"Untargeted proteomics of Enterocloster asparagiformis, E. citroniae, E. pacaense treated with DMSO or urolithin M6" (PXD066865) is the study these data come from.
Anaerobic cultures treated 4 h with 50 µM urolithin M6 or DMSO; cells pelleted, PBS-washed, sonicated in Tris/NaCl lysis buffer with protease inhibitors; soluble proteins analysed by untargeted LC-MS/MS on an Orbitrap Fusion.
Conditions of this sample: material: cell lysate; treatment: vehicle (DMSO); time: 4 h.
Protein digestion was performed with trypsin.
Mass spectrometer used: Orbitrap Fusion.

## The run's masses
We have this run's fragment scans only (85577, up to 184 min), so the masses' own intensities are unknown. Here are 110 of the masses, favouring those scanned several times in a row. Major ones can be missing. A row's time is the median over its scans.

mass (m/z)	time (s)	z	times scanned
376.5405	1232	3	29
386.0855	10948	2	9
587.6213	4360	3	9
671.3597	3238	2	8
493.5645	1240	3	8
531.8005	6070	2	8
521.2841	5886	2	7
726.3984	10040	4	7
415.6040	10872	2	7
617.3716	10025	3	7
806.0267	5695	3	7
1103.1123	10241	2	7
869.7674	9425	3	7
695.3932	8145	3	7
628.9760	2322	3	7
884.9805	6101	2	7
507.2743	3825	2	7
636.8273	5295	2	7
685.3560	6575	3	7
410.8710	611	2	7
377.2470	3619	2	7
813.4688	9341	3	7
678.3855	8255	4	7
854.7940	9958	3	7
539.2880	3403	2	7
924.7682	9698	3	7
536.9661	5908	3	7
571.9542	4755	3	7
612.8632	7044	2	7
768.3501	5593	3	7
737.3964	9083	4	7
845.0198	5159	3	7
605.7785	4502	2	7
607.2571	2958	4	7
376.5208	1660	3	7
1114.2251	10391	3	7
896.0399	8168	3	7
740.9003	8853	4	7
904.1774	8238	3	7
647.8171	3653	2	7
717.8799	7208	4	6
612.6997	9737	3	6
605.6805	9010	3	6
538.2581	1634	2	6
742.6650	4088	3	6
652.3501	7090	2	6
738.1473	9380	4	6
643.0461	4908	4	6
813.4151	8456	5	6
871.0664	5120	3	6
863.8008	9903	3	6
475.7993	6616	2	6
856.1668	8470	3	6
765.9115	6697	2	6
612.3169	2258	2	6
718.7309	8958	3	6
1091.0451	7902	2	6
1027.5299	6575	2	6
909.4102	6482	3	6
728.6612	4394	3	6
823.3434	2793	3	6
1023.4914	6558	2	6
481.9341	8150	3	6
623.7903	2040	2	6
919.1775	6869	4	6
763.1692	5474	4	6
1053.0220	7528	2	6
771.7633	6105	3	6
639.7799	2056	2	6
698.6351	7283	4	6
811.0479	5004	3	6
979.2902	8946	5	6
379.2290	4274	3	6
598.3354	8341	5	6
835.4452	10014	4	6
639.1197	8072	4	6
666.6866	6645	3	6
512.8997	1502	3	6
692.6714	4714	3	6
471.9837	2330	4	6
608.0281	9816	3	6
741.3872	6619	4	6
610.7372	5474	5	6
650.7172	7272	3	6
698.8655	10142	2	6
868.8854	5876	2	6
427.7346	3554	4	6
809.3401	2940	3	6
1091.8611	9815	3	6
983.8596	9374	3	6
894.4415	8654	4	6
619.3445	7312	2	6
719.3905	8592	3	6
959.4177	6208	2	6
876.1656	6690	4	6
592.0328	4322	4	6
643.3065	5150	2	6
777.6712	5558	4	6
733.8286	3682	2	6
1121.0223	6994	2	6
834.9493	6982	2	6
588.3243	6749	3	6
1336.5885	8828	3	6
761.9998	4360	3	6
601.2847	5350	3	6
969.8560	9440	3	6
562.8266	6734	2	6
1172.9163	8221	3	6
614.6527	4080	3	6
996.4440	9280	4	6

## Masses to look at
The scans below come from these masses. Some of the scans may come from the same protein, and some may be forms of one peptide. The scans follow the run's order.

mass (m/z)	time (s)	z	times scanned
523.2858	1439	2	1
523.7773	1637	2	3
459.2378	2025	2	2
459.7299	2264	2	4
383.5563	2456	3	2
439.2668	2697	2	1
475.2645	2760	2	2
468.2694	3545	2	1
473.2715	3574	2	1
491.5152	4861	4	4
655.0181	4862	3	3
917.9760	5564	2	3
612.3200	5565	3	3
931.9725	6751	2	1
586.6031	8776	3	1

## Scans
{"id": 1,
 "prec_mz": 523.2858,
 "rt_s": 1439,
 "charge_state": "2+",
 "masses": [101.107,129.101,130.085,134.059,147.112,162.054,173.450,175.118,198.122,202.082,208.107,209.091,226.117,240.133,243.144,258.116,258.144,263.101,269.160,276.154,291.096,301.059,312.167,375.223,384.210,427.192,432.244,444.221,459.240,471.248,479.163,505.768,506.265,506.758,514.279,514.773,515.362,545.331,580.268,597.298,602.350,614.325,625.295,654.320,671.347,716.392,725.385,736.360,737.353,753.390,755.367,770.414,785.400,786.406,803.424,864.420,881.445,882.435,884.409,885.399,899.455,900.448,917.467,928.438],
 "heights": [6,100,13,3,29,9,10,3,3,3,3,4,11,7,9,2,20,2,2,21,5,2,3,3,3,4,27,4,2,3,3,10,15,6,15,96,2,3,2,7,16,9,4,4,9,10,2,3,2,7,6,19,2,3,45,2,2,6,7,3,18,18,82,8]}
Annotated peaks: 147.112 is y1 +K; 276.154 is y2 +E; 375.223 is y3 +V; 432.244 is y4 +G; 545.331 is y5 +I; 602.350 is y6 +G; 716.392 is y7 +N; 803.424 is y8 +S; 917.467 is y9 +N; 459.240 is y9²⁺; 243.144 is b2 +KN; 444.221 is b4 +SN; 614.325 is b6 +GI; 671.347 is b7 +G; 770.414 is b8 +V; 899.455 is b9 +E; 129.101 is y1-H2O; 130.085 is y1-NH3; 258.144 is y2-H2O; 900.448 is y9-NH3; 226.117 is b2-NH3; 312.167 is b3-H2O; 427.192 is b4-NH3; 597.298 is b6-NH3; 654.320 is b7-NH3; 753.390 is b8-NH3; 881.445 is b9-H2O; 882.435 is b9-NH3; 101.107 is a1; 514.279 is prec-H2O²⁺; 514.773 is prec-NH3²⁺; 202.082 is int NS
Leading candidate: KNSNGIGVEK [firm]
Source protein: Large ribosomal subunit protein bL19 (rplS, A0A3E2VFS1, Enterocloster citroniae)

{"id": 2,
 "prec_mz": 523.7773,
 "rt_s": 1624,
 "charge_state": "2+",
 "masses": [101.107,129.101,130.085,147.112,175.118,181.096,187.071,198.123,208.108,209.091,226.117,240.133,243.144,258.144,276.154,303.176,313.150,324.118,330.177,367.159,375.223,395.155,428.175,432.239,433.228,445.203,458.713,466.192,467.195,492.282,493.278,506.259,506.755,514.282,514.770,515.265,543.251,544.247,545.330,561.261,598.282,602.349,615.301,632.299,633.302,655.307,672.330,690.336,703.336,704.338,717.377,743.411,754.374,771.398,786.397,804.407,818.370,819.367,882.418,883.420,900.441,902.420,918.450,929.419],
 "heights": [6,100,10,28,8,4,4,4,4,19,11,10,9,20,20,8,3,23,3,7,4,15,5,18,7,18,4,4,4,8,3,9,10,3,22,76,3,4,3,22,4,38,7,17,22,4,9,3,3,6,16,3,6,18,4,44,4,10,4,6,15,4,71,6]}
Against scan 1, this peptide measures about 0.98 Da heavier. Recurring here: that scan's b2, y1, y2, y3, y5 and y6. Shifted by that mass: scan 1's b4 to 445.203, b7 to 672.330, b8 to 771.398, b9 to 900.441, y7 to 717.377.
Annotated peaks: 147.112 is y1 +K; 276.154 is y2 +E; 375.223 is y3 +V; 545.330 is y5 +IG; 602.349 is y6 +G; 717.377 is y7 +N[Deamidated]; 804.407 is y8 +S; 918.450 is y9 +N; 243.144 is b2 +KN; 330.177 is b3 +S; 445.203 is b4 +N[Deamidated]; 672.330 is b7 +GIG; 771.398 is b8 +V; 900.441 is b9 +E; 129.101 is y1-H2O; 130.085 is y1-NH3; 258.144 is y2-H2O; 786.397 is y8-H2O; 226.117 is b2-NH3; 313.150 is b3-NH3; 428.175 is b4-NH3; 598.282 is b6-NH3; 655.307 is b7-NH3; 754.374 is b8-NH3; 883.420 is b9-NH3; 101.107 is a1; 514.770 is prec-H2O²⁺; 515.265 is prec-NH3²⁺
Leading candidate: KNSN[Deamidated]GIGVEK [firm]
Source protein: Large ribosomal subunit protein bL19 (rplS, A0A3E2VFS1, Enterocloster citroniae)

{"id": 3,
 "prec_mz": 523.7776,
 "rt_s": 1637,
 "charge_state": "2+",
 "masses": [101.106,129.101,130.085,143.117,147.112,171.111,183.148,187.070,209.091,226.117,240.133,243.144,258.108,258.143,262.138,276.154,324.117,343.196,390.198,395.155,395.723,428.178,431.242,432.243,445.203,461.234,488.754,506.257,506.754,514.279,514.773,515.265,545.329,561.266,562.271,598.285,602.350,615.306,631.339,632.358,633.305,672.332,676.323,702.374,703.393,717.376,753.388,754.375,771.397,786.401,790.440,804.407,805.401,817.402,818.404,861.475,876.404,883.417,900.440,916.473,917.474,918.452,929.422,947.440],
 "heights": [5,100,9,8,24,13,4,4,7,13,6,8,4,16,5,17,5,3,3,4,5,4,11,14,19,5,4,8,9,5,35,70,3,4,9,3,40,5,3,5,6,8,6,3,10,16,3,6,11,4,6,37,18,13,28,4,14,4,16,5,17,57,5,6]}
The same precursor as scan 2 and at about the same time. The peaks in common include that scan's b9, y1, y2, y5, y6, y7, y8 and y9.
Annotated peaks: 147.112 is y1 +K; 276.154 is y2 +E; 432.243 is y4 +GV; 545.329 is y5 +I; 602.350 is y6 +G; 717.376 is y7 +N[Deamidated]; 804.407 is y8 +S; 918.452 is y9 +N; 243.144 is b2 +KN; 445.203 is b4 +SN[Deamidated]; 615.306 is b6 +GI; 672.332 is b7 +G; 771.397 is b8 +V; 900.440 is b9 +E; 129.101 is y1-H2O; 130.085 is y1-NH3; 258.143 is y2-H2O; 786.401 is y8-H2O; 226.117 is b2-NH3; 428.178 is b4-NH3; 598.285 is b6-NH3; 753.388 is b8-H2O; 754.375 is b8-NH3; 883.417 is b9-NH3; 101.106 is a1; 514.773 is prec-H2O²⁺; 515.265 is prec-NH3²⁺; 143.117 is int GI-CO; 171.111 is int GI
Leading candidate: KNSN[Deamidated]GIGVEK [firm]
Source protein: Large ribosomal subunit protein bL19 (rplS, A0A3E2VFS1, Enterocloster citroniae)

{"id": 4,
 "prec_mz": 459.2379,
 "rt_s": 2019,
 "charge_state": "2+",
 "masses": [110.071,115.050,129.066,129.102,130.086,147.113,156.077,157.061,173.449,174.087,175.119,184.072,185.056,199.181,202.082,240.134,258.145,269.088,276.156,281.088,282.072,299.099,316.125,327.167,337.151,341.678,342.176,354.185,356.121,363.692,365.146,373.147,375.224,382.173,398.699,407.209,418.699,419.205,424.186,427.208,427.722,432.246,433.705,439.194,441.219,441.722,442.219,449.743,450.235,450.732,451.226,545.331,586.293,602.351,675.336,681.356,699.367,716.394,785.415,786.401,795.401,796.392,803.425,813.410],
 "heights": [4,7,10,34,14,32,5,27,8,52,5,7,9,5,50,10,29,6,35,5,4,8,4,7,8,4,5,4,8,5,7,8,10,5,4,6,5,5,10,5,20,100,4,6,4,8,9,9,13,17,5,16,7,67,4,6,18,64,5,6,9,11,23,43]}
Against scan 1, the neutral mass is about 128.10 Da lighter. Shared peaks include that scan's y1, y2, y3, y4, y5, y6, y7 and y8. Moved by the same mass: scan 1's b4 to 316.125 (b3 here).
Annotated peaks: 147.113 is y1 +K; 276.156 is y2 +E; 375.224 is y3 +V; 432.246 is y4 +G; 545.331 is y5 +I; 602.351 is y6 +G; 716.394 is y7 +N; 803.425 is y8 +S; 202.082 is b2 +NS; 316.125 is b3 +N; 373.147 is b4 +G; 129.102 is y1-H2O; 130.086 is y1-NH3; 258.145 is y2-H2O; 699.367 is y7-NH3; 785.415 is y8-H2O; 786.401 is y8-NH3; 184.072 is b2-H2O; 185.056 is b2-NH3; 299.099 is b3-NH3; 356.121 is b4-NH3; 174.087 is a2; 450.235 is prec-H2O²⁺; 342.176 is int NGIG
Leading candidate: NSNGIGVEK [firm]
Source protein: Large ribosomal subunit protein bL19 (rplS, A0A3E2VFS1, Enterocloster citroniae)

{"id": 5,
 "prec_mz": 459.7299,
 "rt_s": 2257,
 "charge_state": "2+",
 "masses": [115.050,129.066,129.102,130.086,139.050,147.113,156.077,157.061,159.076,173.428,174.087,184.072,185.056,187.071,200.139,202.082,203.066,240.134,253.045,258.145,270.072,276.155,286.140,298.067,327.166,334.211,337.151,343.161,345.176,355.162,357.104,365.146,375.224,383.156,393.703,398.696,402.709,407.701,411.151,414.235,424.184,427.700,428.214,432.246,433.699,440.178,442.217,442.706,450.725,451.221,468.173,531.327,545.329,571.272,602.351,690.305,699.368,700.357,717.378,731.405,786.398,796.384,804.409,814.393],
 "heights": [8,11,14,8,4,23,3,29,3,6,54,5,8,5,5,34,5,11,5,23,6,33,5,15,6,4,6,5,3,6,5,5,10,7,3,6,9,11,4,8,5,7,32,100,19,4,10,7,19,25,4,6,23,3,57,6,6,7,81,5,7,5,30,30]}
Against scan 4, this peptide measures about 0.98 Da heavier. Shared peaks include that scan's b2, y1, y2, y3, y4, y5 and y6. Shifted by that mass: that scan's y7 to 717.378, y8 to 804.409.
Annotated peaks: 147.113 is y1 +K; 276.155 is y2 +E; 375.224 is y3 +V; 432.246 is y4 +G; 545.329 is y5 +I; 602.351 is y6 +G; 717.378 is y7 +N[Deamidated]; 804.409 is y8 +S; 402.709 is y8²⁺; 202.082 is b2 +NS; 129.102 is y1-H2O; 130.086 is y1-NH3; 258.145 is y2-H2O; 414.235 is y4-H2O; 699.368 is y7-H2O; 700.357 is y7-NH3; 786.398 is y8-H2O; 393.703 is y8-H2O²⁺; 184.072 is b2-H2O; 185.056 is b2-NH3; 357.104 is b4-NH3; 174.087 is a2; 450.725 is prec-H2O²⁺; 451.221 is prec-NH3²⁺; 203.066 is int SN[Deamidated]; 286.140 is int N[Deamidated]GI; 343.161 is int N[Deamidated]GIG
Leading candidate: NSN[Deamidated]GIGVEK [firm]
Source protein: Large ribosomal subunit protein bL19 (rplS, A0A3E2VFS1, Enterocloster citroniae)

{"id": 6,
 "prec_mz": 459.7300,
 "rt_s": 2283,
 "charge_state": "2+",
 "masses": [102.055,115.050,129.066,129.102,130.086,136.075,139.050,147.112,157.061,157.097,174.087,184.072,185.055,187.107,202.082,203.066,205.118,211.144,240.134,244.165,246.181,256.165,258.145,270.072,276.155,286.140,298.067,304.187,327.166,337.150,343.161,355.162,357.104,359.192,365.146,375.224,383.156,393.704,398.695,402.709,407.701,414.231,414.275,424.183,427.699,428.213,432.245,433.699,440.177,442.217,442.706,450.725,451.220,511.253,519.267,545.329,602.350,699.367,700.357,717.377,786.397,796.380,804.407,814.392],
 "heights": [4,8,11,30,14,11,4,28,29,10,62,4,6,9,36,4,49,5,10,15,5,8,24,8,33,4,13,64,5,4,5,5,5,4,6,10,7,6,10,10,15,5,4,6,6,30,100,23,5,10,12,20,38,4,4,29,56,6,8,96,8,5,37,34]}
The same precursor as scan 5 and at about the same time. Recurring here: that scan's y2, y3, y4, y5, y6, y7, y8 and y8²⁺.
Annotated peaks: 147.112 is y1 +K; 276.155 is y2 +E; 375.224 is y3 +V; 432.245 is y4 +G; 545.329 is y5 +I; 602.350 is y6 +G; 717.377 is y7 +N[Deamidated]; 359.192 is y7²⁺; 804.407 is y8 +S; 402.709 is y8²⁺; 202.082 is b2 +NS; 129.102 is y1-H2O; 130.086 is y1-NH3; 258.145 is y2-H2O; 414.231 is y4-H2O; 699.367 is y7-H2O; 700.357 is y7-NH3; 786.397 is y8-H2O; 393.704 is y8-H2O²⁺; 184.072 is b2-H2O; 185.055 is b2-NH3; 357.104 is b4-NH3; 174.087 is a2; 450.725 is prec-H2O²⁺; 451.220 is prec-NH3²⁺; 157.097 is int GV; 203.066 is int SN[Deamidated]; 286.140 is int N[Deamidated]GI; 343.161 is int N[Deamidated]GIG; 102.055 is immonium E
Leading candidate: NSN[Deamidated]GIGVEK [firm]
Source protein: Large ribosomal subunit protein bL19 (rplS, A0A3E2VFS1, Enterocloster citroniae)

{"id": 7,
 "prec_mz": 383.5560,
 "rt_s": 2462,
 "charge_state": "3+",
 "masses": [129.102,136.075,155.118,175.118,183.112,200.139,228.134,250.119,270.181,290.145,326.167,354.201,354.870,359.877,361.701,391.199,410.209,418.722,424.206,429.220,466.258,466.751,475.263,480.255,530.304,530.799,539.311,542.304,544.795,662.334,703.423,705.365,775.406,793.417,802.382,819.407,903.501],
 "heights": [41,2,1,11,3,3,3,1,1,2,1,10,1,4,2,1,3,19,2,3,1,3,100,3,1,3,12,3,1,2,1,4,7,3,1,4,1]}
Annotated peaks: 175.118 is y1 +R; 290.145 is y2 +D; 361.701 is y5²⁺ +YLR; 418.722 is y6²⁺ +N; 475.263 is y7²⁺ +L; 539.311 is y8²⁺ +K; 359.877 is y8³⁺; 200.139 is b2 +AK; 429.220 is y3-NH3; 542.304 is y4-NH3; 705.365 is y5-NH3; 819.407 is y6-NH3; 410.209 is y6-NH3²⁺; 466.258 is y7-H2O²⁺; 466.751 is y7-NH3²⁺; 530.304 is y8-H2O²⁺; 530.799 is y8-NH3²⁺; 183.112 is b2-NH3; 228.134 is int LN; 391.199 is int LNY; 136.075 is immonium Y
Leading candidate: AKLNYLRDR [firm]
Source protein: Large ribosomal subunit protein bL19 (rplS, A0A3E2VFS1, Enterocloster citroniae)

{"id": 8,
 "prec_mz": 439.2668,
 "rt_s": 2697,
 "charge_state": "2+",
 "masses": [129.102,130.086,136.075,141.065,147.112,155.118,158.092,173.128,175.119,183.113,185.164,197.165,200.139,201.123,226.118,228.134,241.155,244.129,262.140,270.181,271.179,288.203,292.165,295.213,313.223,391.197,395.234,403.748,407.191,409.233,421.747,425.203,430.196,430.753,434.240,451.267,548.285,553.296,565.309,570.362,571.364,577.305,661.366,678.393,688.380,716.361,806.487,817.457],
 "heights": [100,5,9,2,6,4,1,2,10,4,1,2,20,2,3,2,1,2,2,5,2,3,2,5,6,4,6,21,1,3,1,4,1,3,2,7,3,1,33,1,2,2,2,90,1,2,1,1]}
Compared with scan 7, this peptide measures about 271.13 Da lighter. Recurring here: scan 7's b2 and y1. Moved by the same mass, divided by the ion's charge: scan 7's y8²⁺ to 403.748 (y6²⁺ here).
Annotated peaks: 175.119 is y1 +R; 288.203 is y2 +L; 451.267 is y3 +Y; 565.309 is y4 +N; 678.393 is y5 +L; 806.487 is y6 +K; 403.748 is y6²⁺; 200.139 is b2 +AK; 313.223 is b3 +L; 158.092 is y1-NH3; 271.179 is y2-NH3; 434.240 is y3-NH3; 548.285 is y4-NH3; 661.366 is y5-NH3; 395.234 is y6-NH3²⁺; 183.113 is b2-NH3; 295.213 is b3-H2O; 430.753 is prec-NH3²⁺; 228.134 is int LN; 391.197 is int LNY; 136.075 is immonium Y
Leading candidate: AKLNYLR [firm]
Source protein: Large ribosomal subunit protein bL19 (rplS, A0A3E2VFS1, Enterocloster citroniae)

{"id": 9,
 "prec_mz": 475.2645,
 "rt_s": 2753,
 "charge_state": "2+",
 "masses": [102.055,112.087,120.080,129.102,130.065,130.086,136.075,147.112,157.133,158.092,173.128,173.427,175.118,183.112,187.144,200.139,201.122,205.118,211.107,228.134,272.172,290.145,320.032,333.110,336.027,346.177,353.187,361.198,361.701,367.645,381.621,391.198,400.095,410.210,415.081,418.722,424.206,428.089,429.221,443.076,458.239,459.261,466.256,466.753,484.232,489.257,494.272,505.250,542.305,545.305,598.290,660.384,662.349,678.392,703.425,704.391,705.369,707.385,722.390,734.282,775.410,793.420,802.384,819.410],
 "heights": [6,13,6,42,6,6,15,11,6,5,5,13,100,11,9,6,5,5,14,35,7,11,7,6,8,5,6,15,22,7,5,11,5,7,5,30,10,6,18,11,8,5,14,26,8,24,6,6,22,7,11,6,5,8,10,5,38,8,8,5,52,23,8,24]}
Against scan 7, this peptide measures about 199.13 Da lighter. The peaks in common include that scan's y1, y2, y5²⁺ and y6²⁺.
Annotated peaks: 175.118 is y1 +R; 290.145 is y2 +D; 722.390 is y5 +YLR; 361.701 is y5²⁺; 418.722 is y6²⁺ +N; 228.134 is b2 +LN; 391.198 is b3 +Y; 660.384 is b5 +LR; 775.410 is b6 +D; 158.092 is y1-NH3; 429.221 is y3-NH3; 542.305 is y4-NH3; 704.391 is y5-H2O; 705.369 is y5-NH3; 353.187 is y5-NH3²⁺; 819.410 is y6-NH3; 410.210 is y6-NH3²⁺; 211.107 is b2-NH3; 200.139 is a2; 466.256 is prec-H2O²⁺; 466.753 is prec-NH3²⁺; 112.087 is immonium R-NH3; 136.075 is immonium Y
Leading candidate: LNYLRDR [good]
Source protein: Large ribosomal subunit protein bL19 (rplS, A0A3E2VFS1, Enterocloster citroniae)

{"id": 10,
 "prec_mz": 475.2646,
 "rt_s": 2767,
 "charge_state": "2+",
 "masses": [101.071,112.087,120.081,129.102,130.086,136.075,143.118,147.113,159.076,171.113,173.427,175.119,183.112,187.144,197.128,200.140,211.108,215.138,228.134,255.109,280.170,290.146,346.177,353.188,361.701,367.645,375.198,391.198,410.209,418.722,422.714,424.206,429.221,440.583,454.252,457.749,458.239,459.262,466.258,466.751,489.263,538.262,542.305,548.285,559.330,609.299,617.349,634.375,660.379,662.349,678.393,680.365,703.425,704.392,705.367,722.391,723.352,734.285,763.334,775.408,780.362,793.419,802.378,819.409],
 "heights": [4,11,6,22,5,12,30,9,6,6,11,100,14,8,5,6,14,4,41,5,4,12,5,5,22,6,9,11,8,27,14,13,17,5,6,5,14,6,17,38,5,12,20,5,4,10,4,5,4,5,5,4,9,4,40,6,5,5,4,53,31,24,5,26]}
Same precursor as scan 9 and at about the same time. The peaks in common include that scan's b3, b5, b6, y1, y2, y5, y5²⁺ and y6²⁺.
Annotated peaks: 175.119 is y1 +R; 290.146 is y2 +D; 559.330 is y4 +LR; 280.170 is y4²⁺; 722.391 is y5 +Y; 361.701 is y5²⁺; 418.722 is y6²⁺ +N; 228.134 is b2 +LN; 391.198 is b3 +Y; 660.379 is b5 +LR; 775.408 is b6 +D; 429.221 is y3-NH3; 542.305 is y4-NH3; 705.367 is y5-NH3; 353.188 is y5-NH3²⁺; 819.409 is y6-NH3; 410.209 is y6-NH3²⁺; 211.108 is b2-NH3; 200.140 is a2; 466.258 is prec-H2O²⁺; 466.751 is prec-NH3²⁺; 548.285 is int YLRD; 112.087 is immonium R-NH3; 136.075 is immonium Y
Leading candidate: LNYLRDR [firm]
Source protein: Large ribosomal subunit protein bL19 (rplS, A0A3E2VFS1, Enterocloster citroniae)

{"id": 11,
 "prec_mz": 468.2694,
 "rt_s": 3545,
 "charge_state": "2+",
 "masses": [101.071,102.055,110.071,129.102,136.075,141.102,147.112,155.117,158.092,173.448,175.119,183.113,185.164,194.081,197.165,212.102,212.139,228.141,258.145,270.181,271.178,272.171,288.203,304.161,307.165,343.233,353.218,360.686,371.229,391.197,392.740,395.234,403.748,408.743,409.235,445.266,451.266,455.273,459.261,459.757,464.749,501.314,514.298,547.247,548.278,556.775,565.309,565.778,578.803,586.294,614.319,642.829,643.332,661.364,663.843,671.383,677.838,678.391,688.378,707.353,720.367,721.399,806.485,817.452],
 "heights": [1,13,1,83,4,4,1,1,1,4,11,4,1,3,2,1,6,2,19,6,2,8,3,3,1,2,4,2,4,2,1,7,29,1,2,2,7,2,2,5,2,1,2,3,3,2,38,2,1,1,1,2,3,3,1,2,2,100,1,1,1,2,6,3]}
Annotated peaks: -
Leading candidate: unidentified

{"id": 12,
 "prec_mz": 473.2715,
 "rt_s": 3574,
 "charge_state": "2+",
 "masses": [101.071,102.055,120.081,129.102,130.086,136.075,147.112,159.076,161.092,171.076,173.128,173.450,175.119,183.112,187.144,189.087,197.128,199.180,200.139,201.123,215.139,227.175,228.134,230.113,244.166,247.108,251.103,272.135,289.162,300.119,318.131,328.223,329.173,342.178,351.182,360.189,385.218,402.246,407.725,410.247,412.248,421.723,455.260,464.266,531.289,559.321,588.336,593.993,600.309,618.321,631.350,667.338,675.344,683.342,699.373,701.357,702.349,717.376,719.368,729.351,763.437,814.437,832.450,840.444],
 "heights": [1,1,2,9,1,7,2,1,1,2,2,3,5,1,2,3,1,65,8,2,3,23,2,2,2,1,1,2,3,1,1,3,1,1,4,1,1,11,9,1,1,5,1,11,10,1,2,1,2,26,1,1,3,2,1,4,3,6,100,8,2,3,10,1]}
Annotated peaks: 175.119 is y1 +R; 289.162 is y2 +N; 402.246 is y3 +I; 531.289 is y4 +E; 618.321 is y5 +S; 719.368 is y6 +T; 360.189 is y6²⁺; 832.450 is y7 +L; 227.175 is b2 +LL; 328.223 is b3 +T; 272.135 is y2-NH3; 385.218 is y3-NH3; 600.309 is y5-H2O; 701.357 is y6-H2O; 702.349 is y6-NH3; 351.182 is y6-H2O²⁺; 814.437 is y7-H2O; 407.725 is y7-H2O²⁺; 199.180 is a2; 464.266 is prec-H2O²⁺; 161.092 is int TS-CO; 171.076 is int TS-H2O; 187.144 is int LT-CO; 189.087 is int TS; 197.128 is int LT-H2O; 200.139 is int IN-CO; 215.139 is int LT; 228.134 is int IN; 300.119 is int TSE-H2O; 318.131 is int TSE; 102.055 is immonium E
Leading candidate: LLTSEINR [firm]
Source protein: MRB1590-like C-terminal domain-containing protein (CLOSTASPAR_04463, C0D5B7, [Clostridium] asparagiforme)

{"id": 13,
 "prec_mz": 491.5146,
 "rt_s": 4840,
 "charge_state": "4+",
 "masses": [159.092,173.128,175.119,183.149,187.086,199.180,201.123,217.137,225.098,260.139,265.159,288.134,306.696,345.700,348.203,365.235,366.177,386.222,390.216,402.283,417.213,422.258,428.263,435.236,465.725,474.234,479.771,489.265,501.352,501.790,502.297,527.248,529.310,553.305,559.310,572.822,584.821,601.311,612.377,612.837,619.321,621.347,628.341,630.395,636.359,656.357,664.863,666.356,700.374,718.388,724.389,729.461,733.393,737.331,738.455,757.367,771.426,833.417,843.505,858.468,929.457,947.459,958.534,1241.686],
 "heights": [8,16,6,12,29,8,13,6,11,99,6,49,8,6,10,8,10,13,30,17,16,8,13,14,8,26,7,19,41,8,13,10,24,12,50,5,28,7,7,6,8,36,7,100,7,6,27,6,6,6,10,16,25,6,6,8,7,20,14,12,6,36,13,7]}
Annotated peaks: 402.283 is y3 +VRK; 501.352 is y4 +V; 630.395 is y5 +E; 729.461 is y6 +V; 365.235 is y6²⁺; 843.505 is y7 +N; 422.258 is y7²⁺; 958.534 is y8 +D; 479.771 is y8²⁺; 529.310 is y9²⁺ +V; 572.822 is y10²⁺ +S; 1241.686 is y11 +P; 621.347 is y11²⁺; 664.863 is y12²⁺ +S; 733.393 is y13²⁺ +H; 489.265 is y13³⁺; 559.310 is y15³⁺ +PL; 288.134 is b2 +TW; 306.696 is y5-H2O²⁺; 612.837 is y11-NH3²⁺; 656.357 is y12-NH3²⁺; 724.389 is y13-H2O²⁺; 260.139 is a2; 225.098 is int HS; 348.203 is int PLH; 435.236 is int PLHS; 619.321 is int PLHSPS; 159.092 is immonium W
Leading candidate: TWPLHSPSVDNVEVVRK [firm]
Source protein: Large ribosomal subunit protein bL19 (rplS, A0A3E2VFS1, Enterocloster citroniae)

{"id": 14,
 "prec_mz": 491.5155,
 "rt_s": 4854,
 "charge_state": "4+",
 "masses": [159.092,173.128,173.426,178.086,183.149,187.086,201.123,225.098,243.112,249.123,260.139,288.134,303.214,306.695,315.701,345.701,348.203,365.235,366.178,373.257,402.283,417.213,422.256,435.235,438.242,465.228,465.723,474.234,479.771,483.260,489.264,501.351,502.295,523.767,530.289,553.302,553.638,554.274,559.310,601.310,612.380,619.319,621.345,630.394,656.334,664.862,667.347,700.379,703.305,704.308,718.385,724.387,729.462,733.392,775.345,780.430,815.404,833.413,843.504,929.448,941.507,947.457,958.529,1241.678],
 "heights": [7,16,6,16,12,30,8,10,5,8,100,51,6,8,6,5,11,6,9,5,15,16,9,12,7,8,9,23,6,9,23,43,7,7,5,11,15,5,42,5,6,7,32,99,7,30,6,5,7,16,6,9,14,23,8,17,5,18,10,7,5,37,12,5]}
The same precursor as scan 13 and at about the same time. The peaks in common include scan 13's y8, y8²⁺, y11, y11²⁺, y12²⁺, y13²⁺, y13³⁺ and y15³⁺.
Annotated peaks: 303.214 is y2 +RK; 402.283 is y3 +V; 501.351 is y4 +V; 630.394 is y5 +E; 315.701 is y5²⁺; 729.462 is y6 +V; 365.235 is y6²⁺; 843.504 is y7 +N; 422.256 is y7²⁺; 958.529 is y8 +D; 479.771 is y8²⁺; 1241.678 is y11 +PSV; 621.345 is y11²⁺; 664.862 is y12²⁺ +S; 733.392 is y13²⁺ +H; 489.264 is y13³⁺; 559.310 is y15³⁺ +PL; 288.134 is b2 +TW; 612.380 is y5-H2O; 306.695 is y5-H2O²⁺; 941.507 is y8-NH3; 724.387 is y13-H2O²⁺; 260.139 is a2; 225.098 is int HS; 348.203 is int PLH; 435.235 is int PLHS; 619.319 is int PLHSPS; 159.092 is immonium W
Leading candidate: TWPLHSPSVDNVEVVRK [firm]
Source protein: Large ribosomal subunit protein bL19 (rplS, A0A3E2VFS1, Enterocloster citroniae)

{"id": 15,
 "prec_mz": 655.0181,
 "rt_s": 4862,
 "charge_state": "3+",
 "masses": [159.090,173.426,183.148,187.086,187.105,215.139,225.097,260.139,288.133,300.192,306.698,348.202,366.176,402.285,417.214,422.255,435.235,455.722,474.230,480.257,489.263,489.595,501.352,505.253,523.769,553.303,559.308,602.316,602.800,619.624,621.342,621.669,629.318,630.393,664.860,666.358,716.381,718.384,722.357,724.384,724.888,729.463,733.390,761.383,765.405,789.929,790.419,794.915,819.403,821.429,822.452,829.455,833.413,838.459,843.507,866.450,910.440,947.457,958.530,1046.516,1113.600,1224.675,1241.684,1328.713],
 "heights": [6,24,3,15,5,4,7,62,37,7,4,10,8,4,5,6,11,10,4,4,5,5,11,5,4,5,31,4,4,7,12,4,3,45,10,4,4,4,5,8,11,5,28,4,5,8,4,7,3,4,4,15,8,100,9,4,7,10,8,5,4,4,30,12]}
The same neutral mass as scan 14, at another charge and at about the same time. Shared peaks include scan 14's y7, y7²⁺, y8, y11, y11²⁺, y12²⁺, y13²⁺ and y15³⁺.
Annotated peaks: 402.285 is y3 +VRK; 501.352 is y4 +V; 630.393 is y5 +E; 729.463 is y6 +V; 843.507 is y7 +N; 422.255 is y7²⁺; 958.530 is y8 +D; 1241.684 is y11 +PSV; 621.342 is y11²⁺; 1328.713 is y12 +S; 664.860 is y12²⁺; 733.390 is y13²⁺ +H; 789.929 is y14²⁺ +L; 838.459 is y15²⁺ +P; 559.308 is y15³⁺; 288.133 is b2 +TW; 722.357 is b6; 306.698 is y5-H2O²⁺; 724.384 is y13-H2O²⁺; 829.455 is y15-H2O²⁺; 480.257 is b4-H2O; 260.139 is a2; 187.105 is int SV; 225.097 is int HS; 348.202 is int PLH; 435.235 is int PLHS; 159.090 is immonium W; 724.888 is y13-H2O²⁺+i
Leading candidate: TWPLHSPSVDNVEVVRK [firm]
Source protein: Large ribosomal subunit protein bL19 (rplS, A0A3E2VFS1, Enterocloster citroniae)

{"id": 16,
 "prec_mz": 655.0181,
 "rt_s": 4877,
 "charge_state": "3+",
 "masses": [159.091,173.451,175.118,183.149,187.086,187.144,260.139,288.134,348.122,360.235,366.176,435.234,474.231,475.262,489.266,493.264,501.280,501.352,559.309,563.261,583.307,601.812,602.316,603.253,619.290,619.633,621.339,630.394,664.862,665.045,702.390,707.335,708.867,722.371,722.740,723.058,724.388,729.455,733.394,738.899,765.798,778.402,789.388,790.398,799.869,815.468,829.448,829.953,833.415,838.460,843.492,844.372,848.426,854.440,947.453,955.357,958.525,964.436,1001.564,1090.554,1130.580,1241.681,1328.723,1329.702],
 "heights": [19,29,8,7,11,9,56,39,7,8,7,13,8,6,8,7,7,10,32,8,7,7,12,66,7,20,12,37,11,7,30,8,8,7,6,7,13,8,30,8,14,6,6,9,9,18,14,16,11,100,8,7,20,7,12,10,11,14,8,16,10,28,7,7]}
The same precursor as scan 15 and at about the same time. Recurring here: scan 15's y8, y11, y11²⁺, y12, y12²⁺, y13²⁺, y15²⁺ and y15³⁺.
Annotated peaks: 501.352 is y4; 630.394 is y5 +E; 729.455 is y6 +V; 843.492 is y7 +N; 958.525 is y8 +D; 1241.681 is y11 +PSV; 621.339 is y11²⁺; 1328.723 is y12 +S; 664.862 is y12²⁺; 733.394 is y13²⁺ +H; 838.460 is y15²⁺ +PL; 559.309 is y15³⁺; 288.134 is b2 +TW; 722.371 is b6; 724.388 is y13-H2O²⁺; 829.448 is y15-H2O²⁺; 829.953 is y15-NH3²⁺; 260.139 is a2; 435.234 is int PLHS; 159.091 is immonium W
Leading candidate: TWPLHSPSVDNVEVVRK [firm]
Source protein: Large ribosomal subunit protein bL19 (rplS, A0A3E2VFS1, Enterocloster citroniae)

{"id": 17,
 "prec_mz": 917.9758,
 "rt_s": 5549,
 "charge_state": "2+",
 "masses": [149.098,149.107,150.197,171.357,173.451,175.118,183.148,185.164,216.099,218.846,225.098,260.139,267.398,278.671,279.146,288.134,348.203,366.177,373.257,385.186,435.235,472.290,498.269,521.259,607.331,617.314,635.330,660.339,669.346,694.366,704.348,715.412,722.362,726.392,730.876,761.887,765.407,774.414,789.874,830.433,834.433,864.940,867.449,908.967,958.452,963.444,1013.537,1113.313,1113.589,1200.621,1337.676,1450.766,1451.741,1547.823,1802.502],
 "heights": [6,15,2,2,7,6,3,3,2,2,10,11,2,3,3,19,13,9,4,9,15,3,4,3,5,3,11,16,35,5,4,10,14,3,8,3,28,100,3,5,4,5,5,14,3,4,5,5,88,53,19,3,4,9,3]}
Relative to scan 13, this peptide measures about 128.09 Da lighter. Recurring here: that scan's b2. Shifted by that mass, divided by the ion's charge: that scan's y4 to 373.257 (y3 here), y7 to 715.412 (y6 here), y8 to 830.433 (y7 here), y11 to 1113.589 (y10 here), y13²⁺ to 669.346 (y12²⁺ here).
Annotated peaks: 175.118 is y1 +R; 373.257 is y3 +VV; 715.412 is y6 +NVE; 830.433 is y7 +D; 1113.589 is y10 +PSV; 1200.621 is y11 +S; 1337.676 is y12 +H; 669.346 is y12²⁺; 1450.766 is y13 +L; 1547.823 is y14 +P; 774.414 is y14²⁺; 867.449 is y15²⁺ +W; 288.134 is b2 +TW; 385.186 is b3 +P; 498.269 is b4 +L; 635.330 is b5 +H; 722.362 is b6 +S; 660.339 is y12-H2O²⁺; 765.407 is y14-H2O²⁺; 617.314 is b5-H2O; 704.348 is b6-H2O; 260.139 is a2; 607.331 is a5; 694.366 is a6; 908.967 is prec-H2O²⁺; 225.098 is int HS; 348.203 is int PLH; 435.235 is int PLHS
Leading candidate: TWPLHSPSVDNVEVVR [firm]
Source protein: Large ribosomal subunit protein bL19 (rplS, A0A3E2VFS1, Enterocloster citroniae)

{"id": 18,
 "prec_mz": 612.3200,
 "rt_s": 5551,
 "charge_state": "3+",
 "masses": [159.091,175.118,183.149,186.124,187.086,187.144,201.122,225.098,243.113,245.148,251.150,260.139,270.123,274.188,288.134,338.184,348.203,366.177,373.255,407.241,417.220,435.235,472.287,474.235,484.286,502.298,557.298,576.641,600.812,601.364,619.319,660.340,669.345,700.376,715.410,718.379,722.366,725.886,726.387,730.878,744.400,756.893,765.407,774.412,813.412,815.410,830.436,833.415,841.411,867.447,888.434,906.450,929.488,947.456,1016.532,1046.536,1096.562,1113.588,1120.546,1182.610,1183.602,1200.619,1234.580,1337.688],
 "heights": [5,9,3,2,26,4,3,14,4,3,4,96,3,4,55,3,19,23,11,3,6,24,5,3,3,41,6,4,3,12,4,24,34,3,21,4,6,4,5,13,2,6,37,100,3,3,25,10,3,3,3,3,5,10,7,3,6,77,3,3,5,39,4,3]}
The same neutral mass as scan 17, at another charge and at about the same time. The peaks in common include scan 17's y6, y7, y10, y11, y12, y12²⁺, y14²⁺ and y15²⁺.
Annotated peaks: 175.118 is y1 +R; 274.188 is y2 +V; 373.255 is y3 +V; 502.298 is y4 +E; 601.364 is y5 +V; 715.410 is y6 +N; 830.436 is y7 +D; 1016.532 is y9 +SV; 1113.588 is y10 +P; 557.298 is y10²⁺; 1200.619 is y11 +S; 600.812 is y11²⁺; 1337.688 is y12 +H; 669.345 is y12²⁺; 725.886 is y13²⁺ +L; 774.412 is y14²⁺ +P; 867.447 is y15²⁺ +W; 288.134 is b2 +TW; 722.366 is b6; 906.450 is b8 +PS; 1120.546 is b10 +VD; 1234.580 is b11 +N; 484.286 is y4-H2O; 813.412 is y7-NH3; 1096.562 is y10-NH3; 1182.610 is y11-H2O; 1183.602 is y11-NH3; 660.340 is y12-H2O²⁺; 765.407 is y14-H2O²⁺; 270.123 is b2-H2O; 888.434 is b8-H2O; 260.139 is a2; 225.098 is int HS; 251.150 is int LH; 338.184 is int LHS; 348.203 is int PLH; 435.235 is int PLHS; 619.319 is int PLHSPS; 159.091 is immonium W; 726.387 is y13²⁺+i
Leading candidate: TWPLHSPSVDNVEVVR [firm]
Source protein: Large ribosomal subunit protein bL19 (rplS, A0A3E2VFS1, Enterocloster citroniae)

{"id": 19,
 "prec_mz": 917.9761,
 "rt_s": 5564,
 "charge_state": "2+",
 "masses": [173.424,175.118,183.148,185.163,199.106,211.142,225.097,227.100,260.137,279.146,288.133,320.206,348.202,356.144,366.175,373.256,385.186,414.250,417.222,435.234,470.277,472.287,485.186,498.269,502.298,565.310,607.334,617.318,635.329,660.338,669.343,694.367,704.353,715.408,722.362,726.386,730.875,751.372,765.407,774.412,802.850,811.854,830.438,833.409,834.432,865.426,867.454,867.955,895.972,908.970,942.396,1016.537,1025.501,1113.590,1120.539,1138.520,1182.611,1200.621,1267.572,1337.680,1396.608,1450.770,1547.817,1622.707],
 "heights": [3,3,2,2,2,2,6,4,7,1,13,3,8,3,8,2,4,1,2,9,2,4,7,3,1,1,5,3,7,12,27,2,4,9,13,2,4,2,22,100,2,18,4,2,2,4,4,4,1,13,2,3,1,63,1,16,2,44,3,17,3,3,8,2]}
The same neutral mass as scan 18, in a different charge state and at about the same time. The peaks in common include scan 18's y7, y9, y10, y11, y12, y12²⁺, y14²⁺ and y15²⁺.
Annotated peaks: 175.118 is y1 +R; 373.256 is y3 +VV; 502.298 is y4 +E; 715.408 is y6 +NV; 830.438 is y7 +D; 1016.537 is y9 +SV; 1113.590 is y10 +P; 1200.621 is y11 +S; 1337.680 is y12 +H; 669.343 is y12²⁺; 1450.770 is y13 +L; 1547.817 is y14 +P; 774.412 is y14²⁺; 867.454 is y15²⁺ +W; 288.133 is b2 +TW; 385.186 is b3 +P; 498.269 is b4 +L; 635.329 is b5 +H; 722.362 is b6 +S; 1120.539 is b10; 1182.611 is y11-H2O; 660.338 is y12-H2O²⁺; 765.407 is y14-H2O²⁺; 617.318 is b5-H2O; 704.353 is b6-H2O; 260.137 is a2; 470.277 is a4; 607.334 is a5; 694.367 is a6; 908.970 is prec-H2O²⁺; 183.148 is int PL-CO; 211.142 is int PL; 225.097 is int HS; 348.202 is int PLH; 435.234 is int PLHS; 867.955 is y15²⁺+i
Leading candidate: TWPLHSPSVDNVEVVR [firm]
Source protein: Large ribosomal subunit protein bL19 (rplS, A0A3E2VFS1, Enterocloster citroniae)

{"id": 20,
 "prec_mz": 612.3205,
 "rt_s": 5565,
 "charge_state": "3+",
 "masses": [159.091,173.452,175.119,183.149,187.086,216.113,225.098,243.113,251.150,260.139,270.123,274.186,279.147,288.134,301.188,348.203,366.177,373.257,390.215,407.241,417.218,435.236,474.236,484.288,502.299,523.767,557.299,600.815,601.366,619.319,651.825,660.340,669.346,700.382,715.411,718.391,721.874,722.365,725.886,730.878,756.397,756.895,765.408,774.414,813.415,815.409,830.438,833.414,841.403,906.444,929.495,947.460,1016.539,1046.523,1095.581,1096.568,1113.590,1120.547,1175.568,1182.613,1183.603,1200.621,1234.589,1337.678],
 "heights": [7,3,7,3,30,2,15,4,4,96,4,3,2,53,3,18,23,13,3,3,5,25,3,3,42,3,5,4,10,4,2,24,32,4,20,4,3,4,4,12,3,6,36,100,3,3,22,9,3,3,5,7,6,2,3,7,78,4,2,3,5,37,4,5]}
The same precursor as scan 18 and at about the same time. Shared peaks include scan 18's y10, y10²⁺, y11, y11²⁺, y12, y12²⁺, y13²⁺ and y14²⁺.
Annotated peaks: 175.119 is y1 +R; 274.186 is y2 +V; 373.257 is y3 +V; 502.299 is y4 +E; 601.366 is y5 +V; 301.188 is y5²⁺; 715.411 is y6 +N; 830.438 is y7 +D; 1016.539 is y9 +SV; 1113.590 is y10 +P; 557.299 is y10²⁺; 1200.621 is y11 +S; 600.815 is y11²⁺; 1337.678 is y12 +H; 669.346 is y12²⁺; 725.886 is y13²⁺ +L; 774.414 is y14²⁺ +P; 288.134 is b2 +TW; 722.365 is b6; 906.444 is b8 +PS; 1120.547 is b10 +VD; 1234.589 is b11 +N; 484.288 is y4-H2O; 813.415 is y7-NH3; 1095.581 is y10-H2O; 1096.568 is y10-NH3; 1182.613 is y11-H2O; 1183.603 is y11-NH3; 660.340 is y12-H2O²⁺; 765.408 is y14-H2O²⁺; 270.123 is b2-H2O; 260.139 is a2; 225.098 is int HS; 251.150 is int LH; 348.203 is int PLH; 435.236 is int PLHS; 619.319 is int PLHSPS; 159.091 is immonium W
Leading candidate: TWPLHSPSVDNVEVVR [firm]
Source protein: Large ribosomal subunit protein bL19 (rplS, A0A3E2VFS1, Enterocloster citroniae)

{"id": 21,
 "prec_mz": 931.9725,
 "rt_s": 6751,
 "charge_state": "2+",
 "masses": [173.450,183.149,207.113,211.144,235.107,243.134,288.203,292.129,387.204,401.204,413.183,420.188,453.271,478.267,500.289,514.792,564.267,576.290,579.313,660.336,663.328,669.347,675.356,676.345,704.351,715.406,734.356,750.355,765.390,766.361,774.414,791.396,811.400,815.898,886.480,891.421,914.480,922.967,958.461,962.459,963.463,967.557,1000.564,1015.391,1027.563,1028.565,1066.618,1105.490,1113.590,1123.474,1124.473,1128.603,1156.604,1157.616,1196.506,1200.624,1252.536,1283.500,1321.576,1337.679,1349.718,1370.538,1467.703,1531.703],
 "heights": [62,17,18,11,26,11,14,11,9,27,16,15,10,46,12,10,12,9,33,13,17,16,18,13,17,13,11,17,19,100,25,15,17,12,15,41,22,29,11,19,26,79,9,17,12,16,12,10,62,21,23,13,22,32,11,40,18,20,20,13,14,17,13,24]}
Annotated peaks: 715.406 is y6; 1113.590 is y10; 1200.624 is y11 +S; 1337.679 is y12 +H; 669.347 is y12²⁺; 774.414 is y14²⁺ +PL; 413.183 is b3 +[Formyl]-TWP; 663.328 is b5 +LH; 750.355 is b6 +S; 660.336 is y12-H2O²⁺; 922.967 is prec-H2O²⁺
Leading candidate: [Formyl]-TWPLHSPSVDNVEVVR [speculative]
Source protein: Large ribosomal subunit protein bL19 (rplS, A0A3E2VFS1, Enterocloster citroniae), if the peptide is right

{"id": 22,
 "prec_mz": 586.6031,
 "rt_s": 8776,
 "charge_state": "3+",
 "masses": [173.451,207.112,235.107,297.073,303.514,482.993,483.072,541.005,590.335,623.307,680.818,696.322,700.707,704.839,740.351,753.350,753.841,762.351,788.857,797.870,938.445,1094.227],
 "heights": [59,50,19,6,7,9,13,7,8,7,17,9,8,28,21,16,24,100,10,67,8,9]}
Annotated peaks: -
Leading candidate: not identified

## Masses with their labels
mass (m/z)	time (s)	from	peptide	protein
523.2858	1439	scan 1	KNSNGIGVEK	rplS
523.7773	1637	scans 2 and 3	KNSN[Deamidated]GIGVEK	rplS
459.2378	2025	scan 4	NSNGIGVEK	rplS
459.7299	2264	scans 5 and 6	NSN[Deamidated]GIGVEK	rplS
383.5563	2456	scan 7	AKLNYLRDR	rplS
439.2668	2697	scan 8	AKLNYLR	rplS
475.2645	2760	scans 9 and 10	LNYLRDR	rplS
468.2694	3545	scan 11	not assigned	-
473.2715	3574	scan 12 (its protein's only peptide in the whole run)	LLTSEINR	MRB1590-like C-terminal domain-containing protein (C0D5B7) (rests on one peptide)
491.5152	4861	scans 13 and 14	TWPLHSPSVDNVEVVRK	rplS
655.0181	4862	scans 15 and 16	TWPLHSPSVDNVEVVRK	rplS
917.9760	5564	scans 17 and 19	TWPLHSPSVDNVEVVR	rplS
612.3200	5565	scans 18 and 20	TWPLHSPSVDNVEVVR	rplS
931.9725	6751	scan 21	[Formyl]-TWPLHSPSVDNVEVVR (only a guess)	rplS, if the peptide is right
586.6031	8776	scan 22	not assigned	-

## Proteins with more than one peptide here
- Scans 1, 2, 3, 4, 5, 6, 7, 8, 9, 10, 13, 14, 15, 16, 17, 18, 19 and 20: 7 peptides of Large ribosomal subunit protein bL19 (rplS, A0A3E2VFS1, Enterocloster citroniae). These scans cover residues 63-89 and 95-103 of its 115 residues. Scan 21 may belong here too.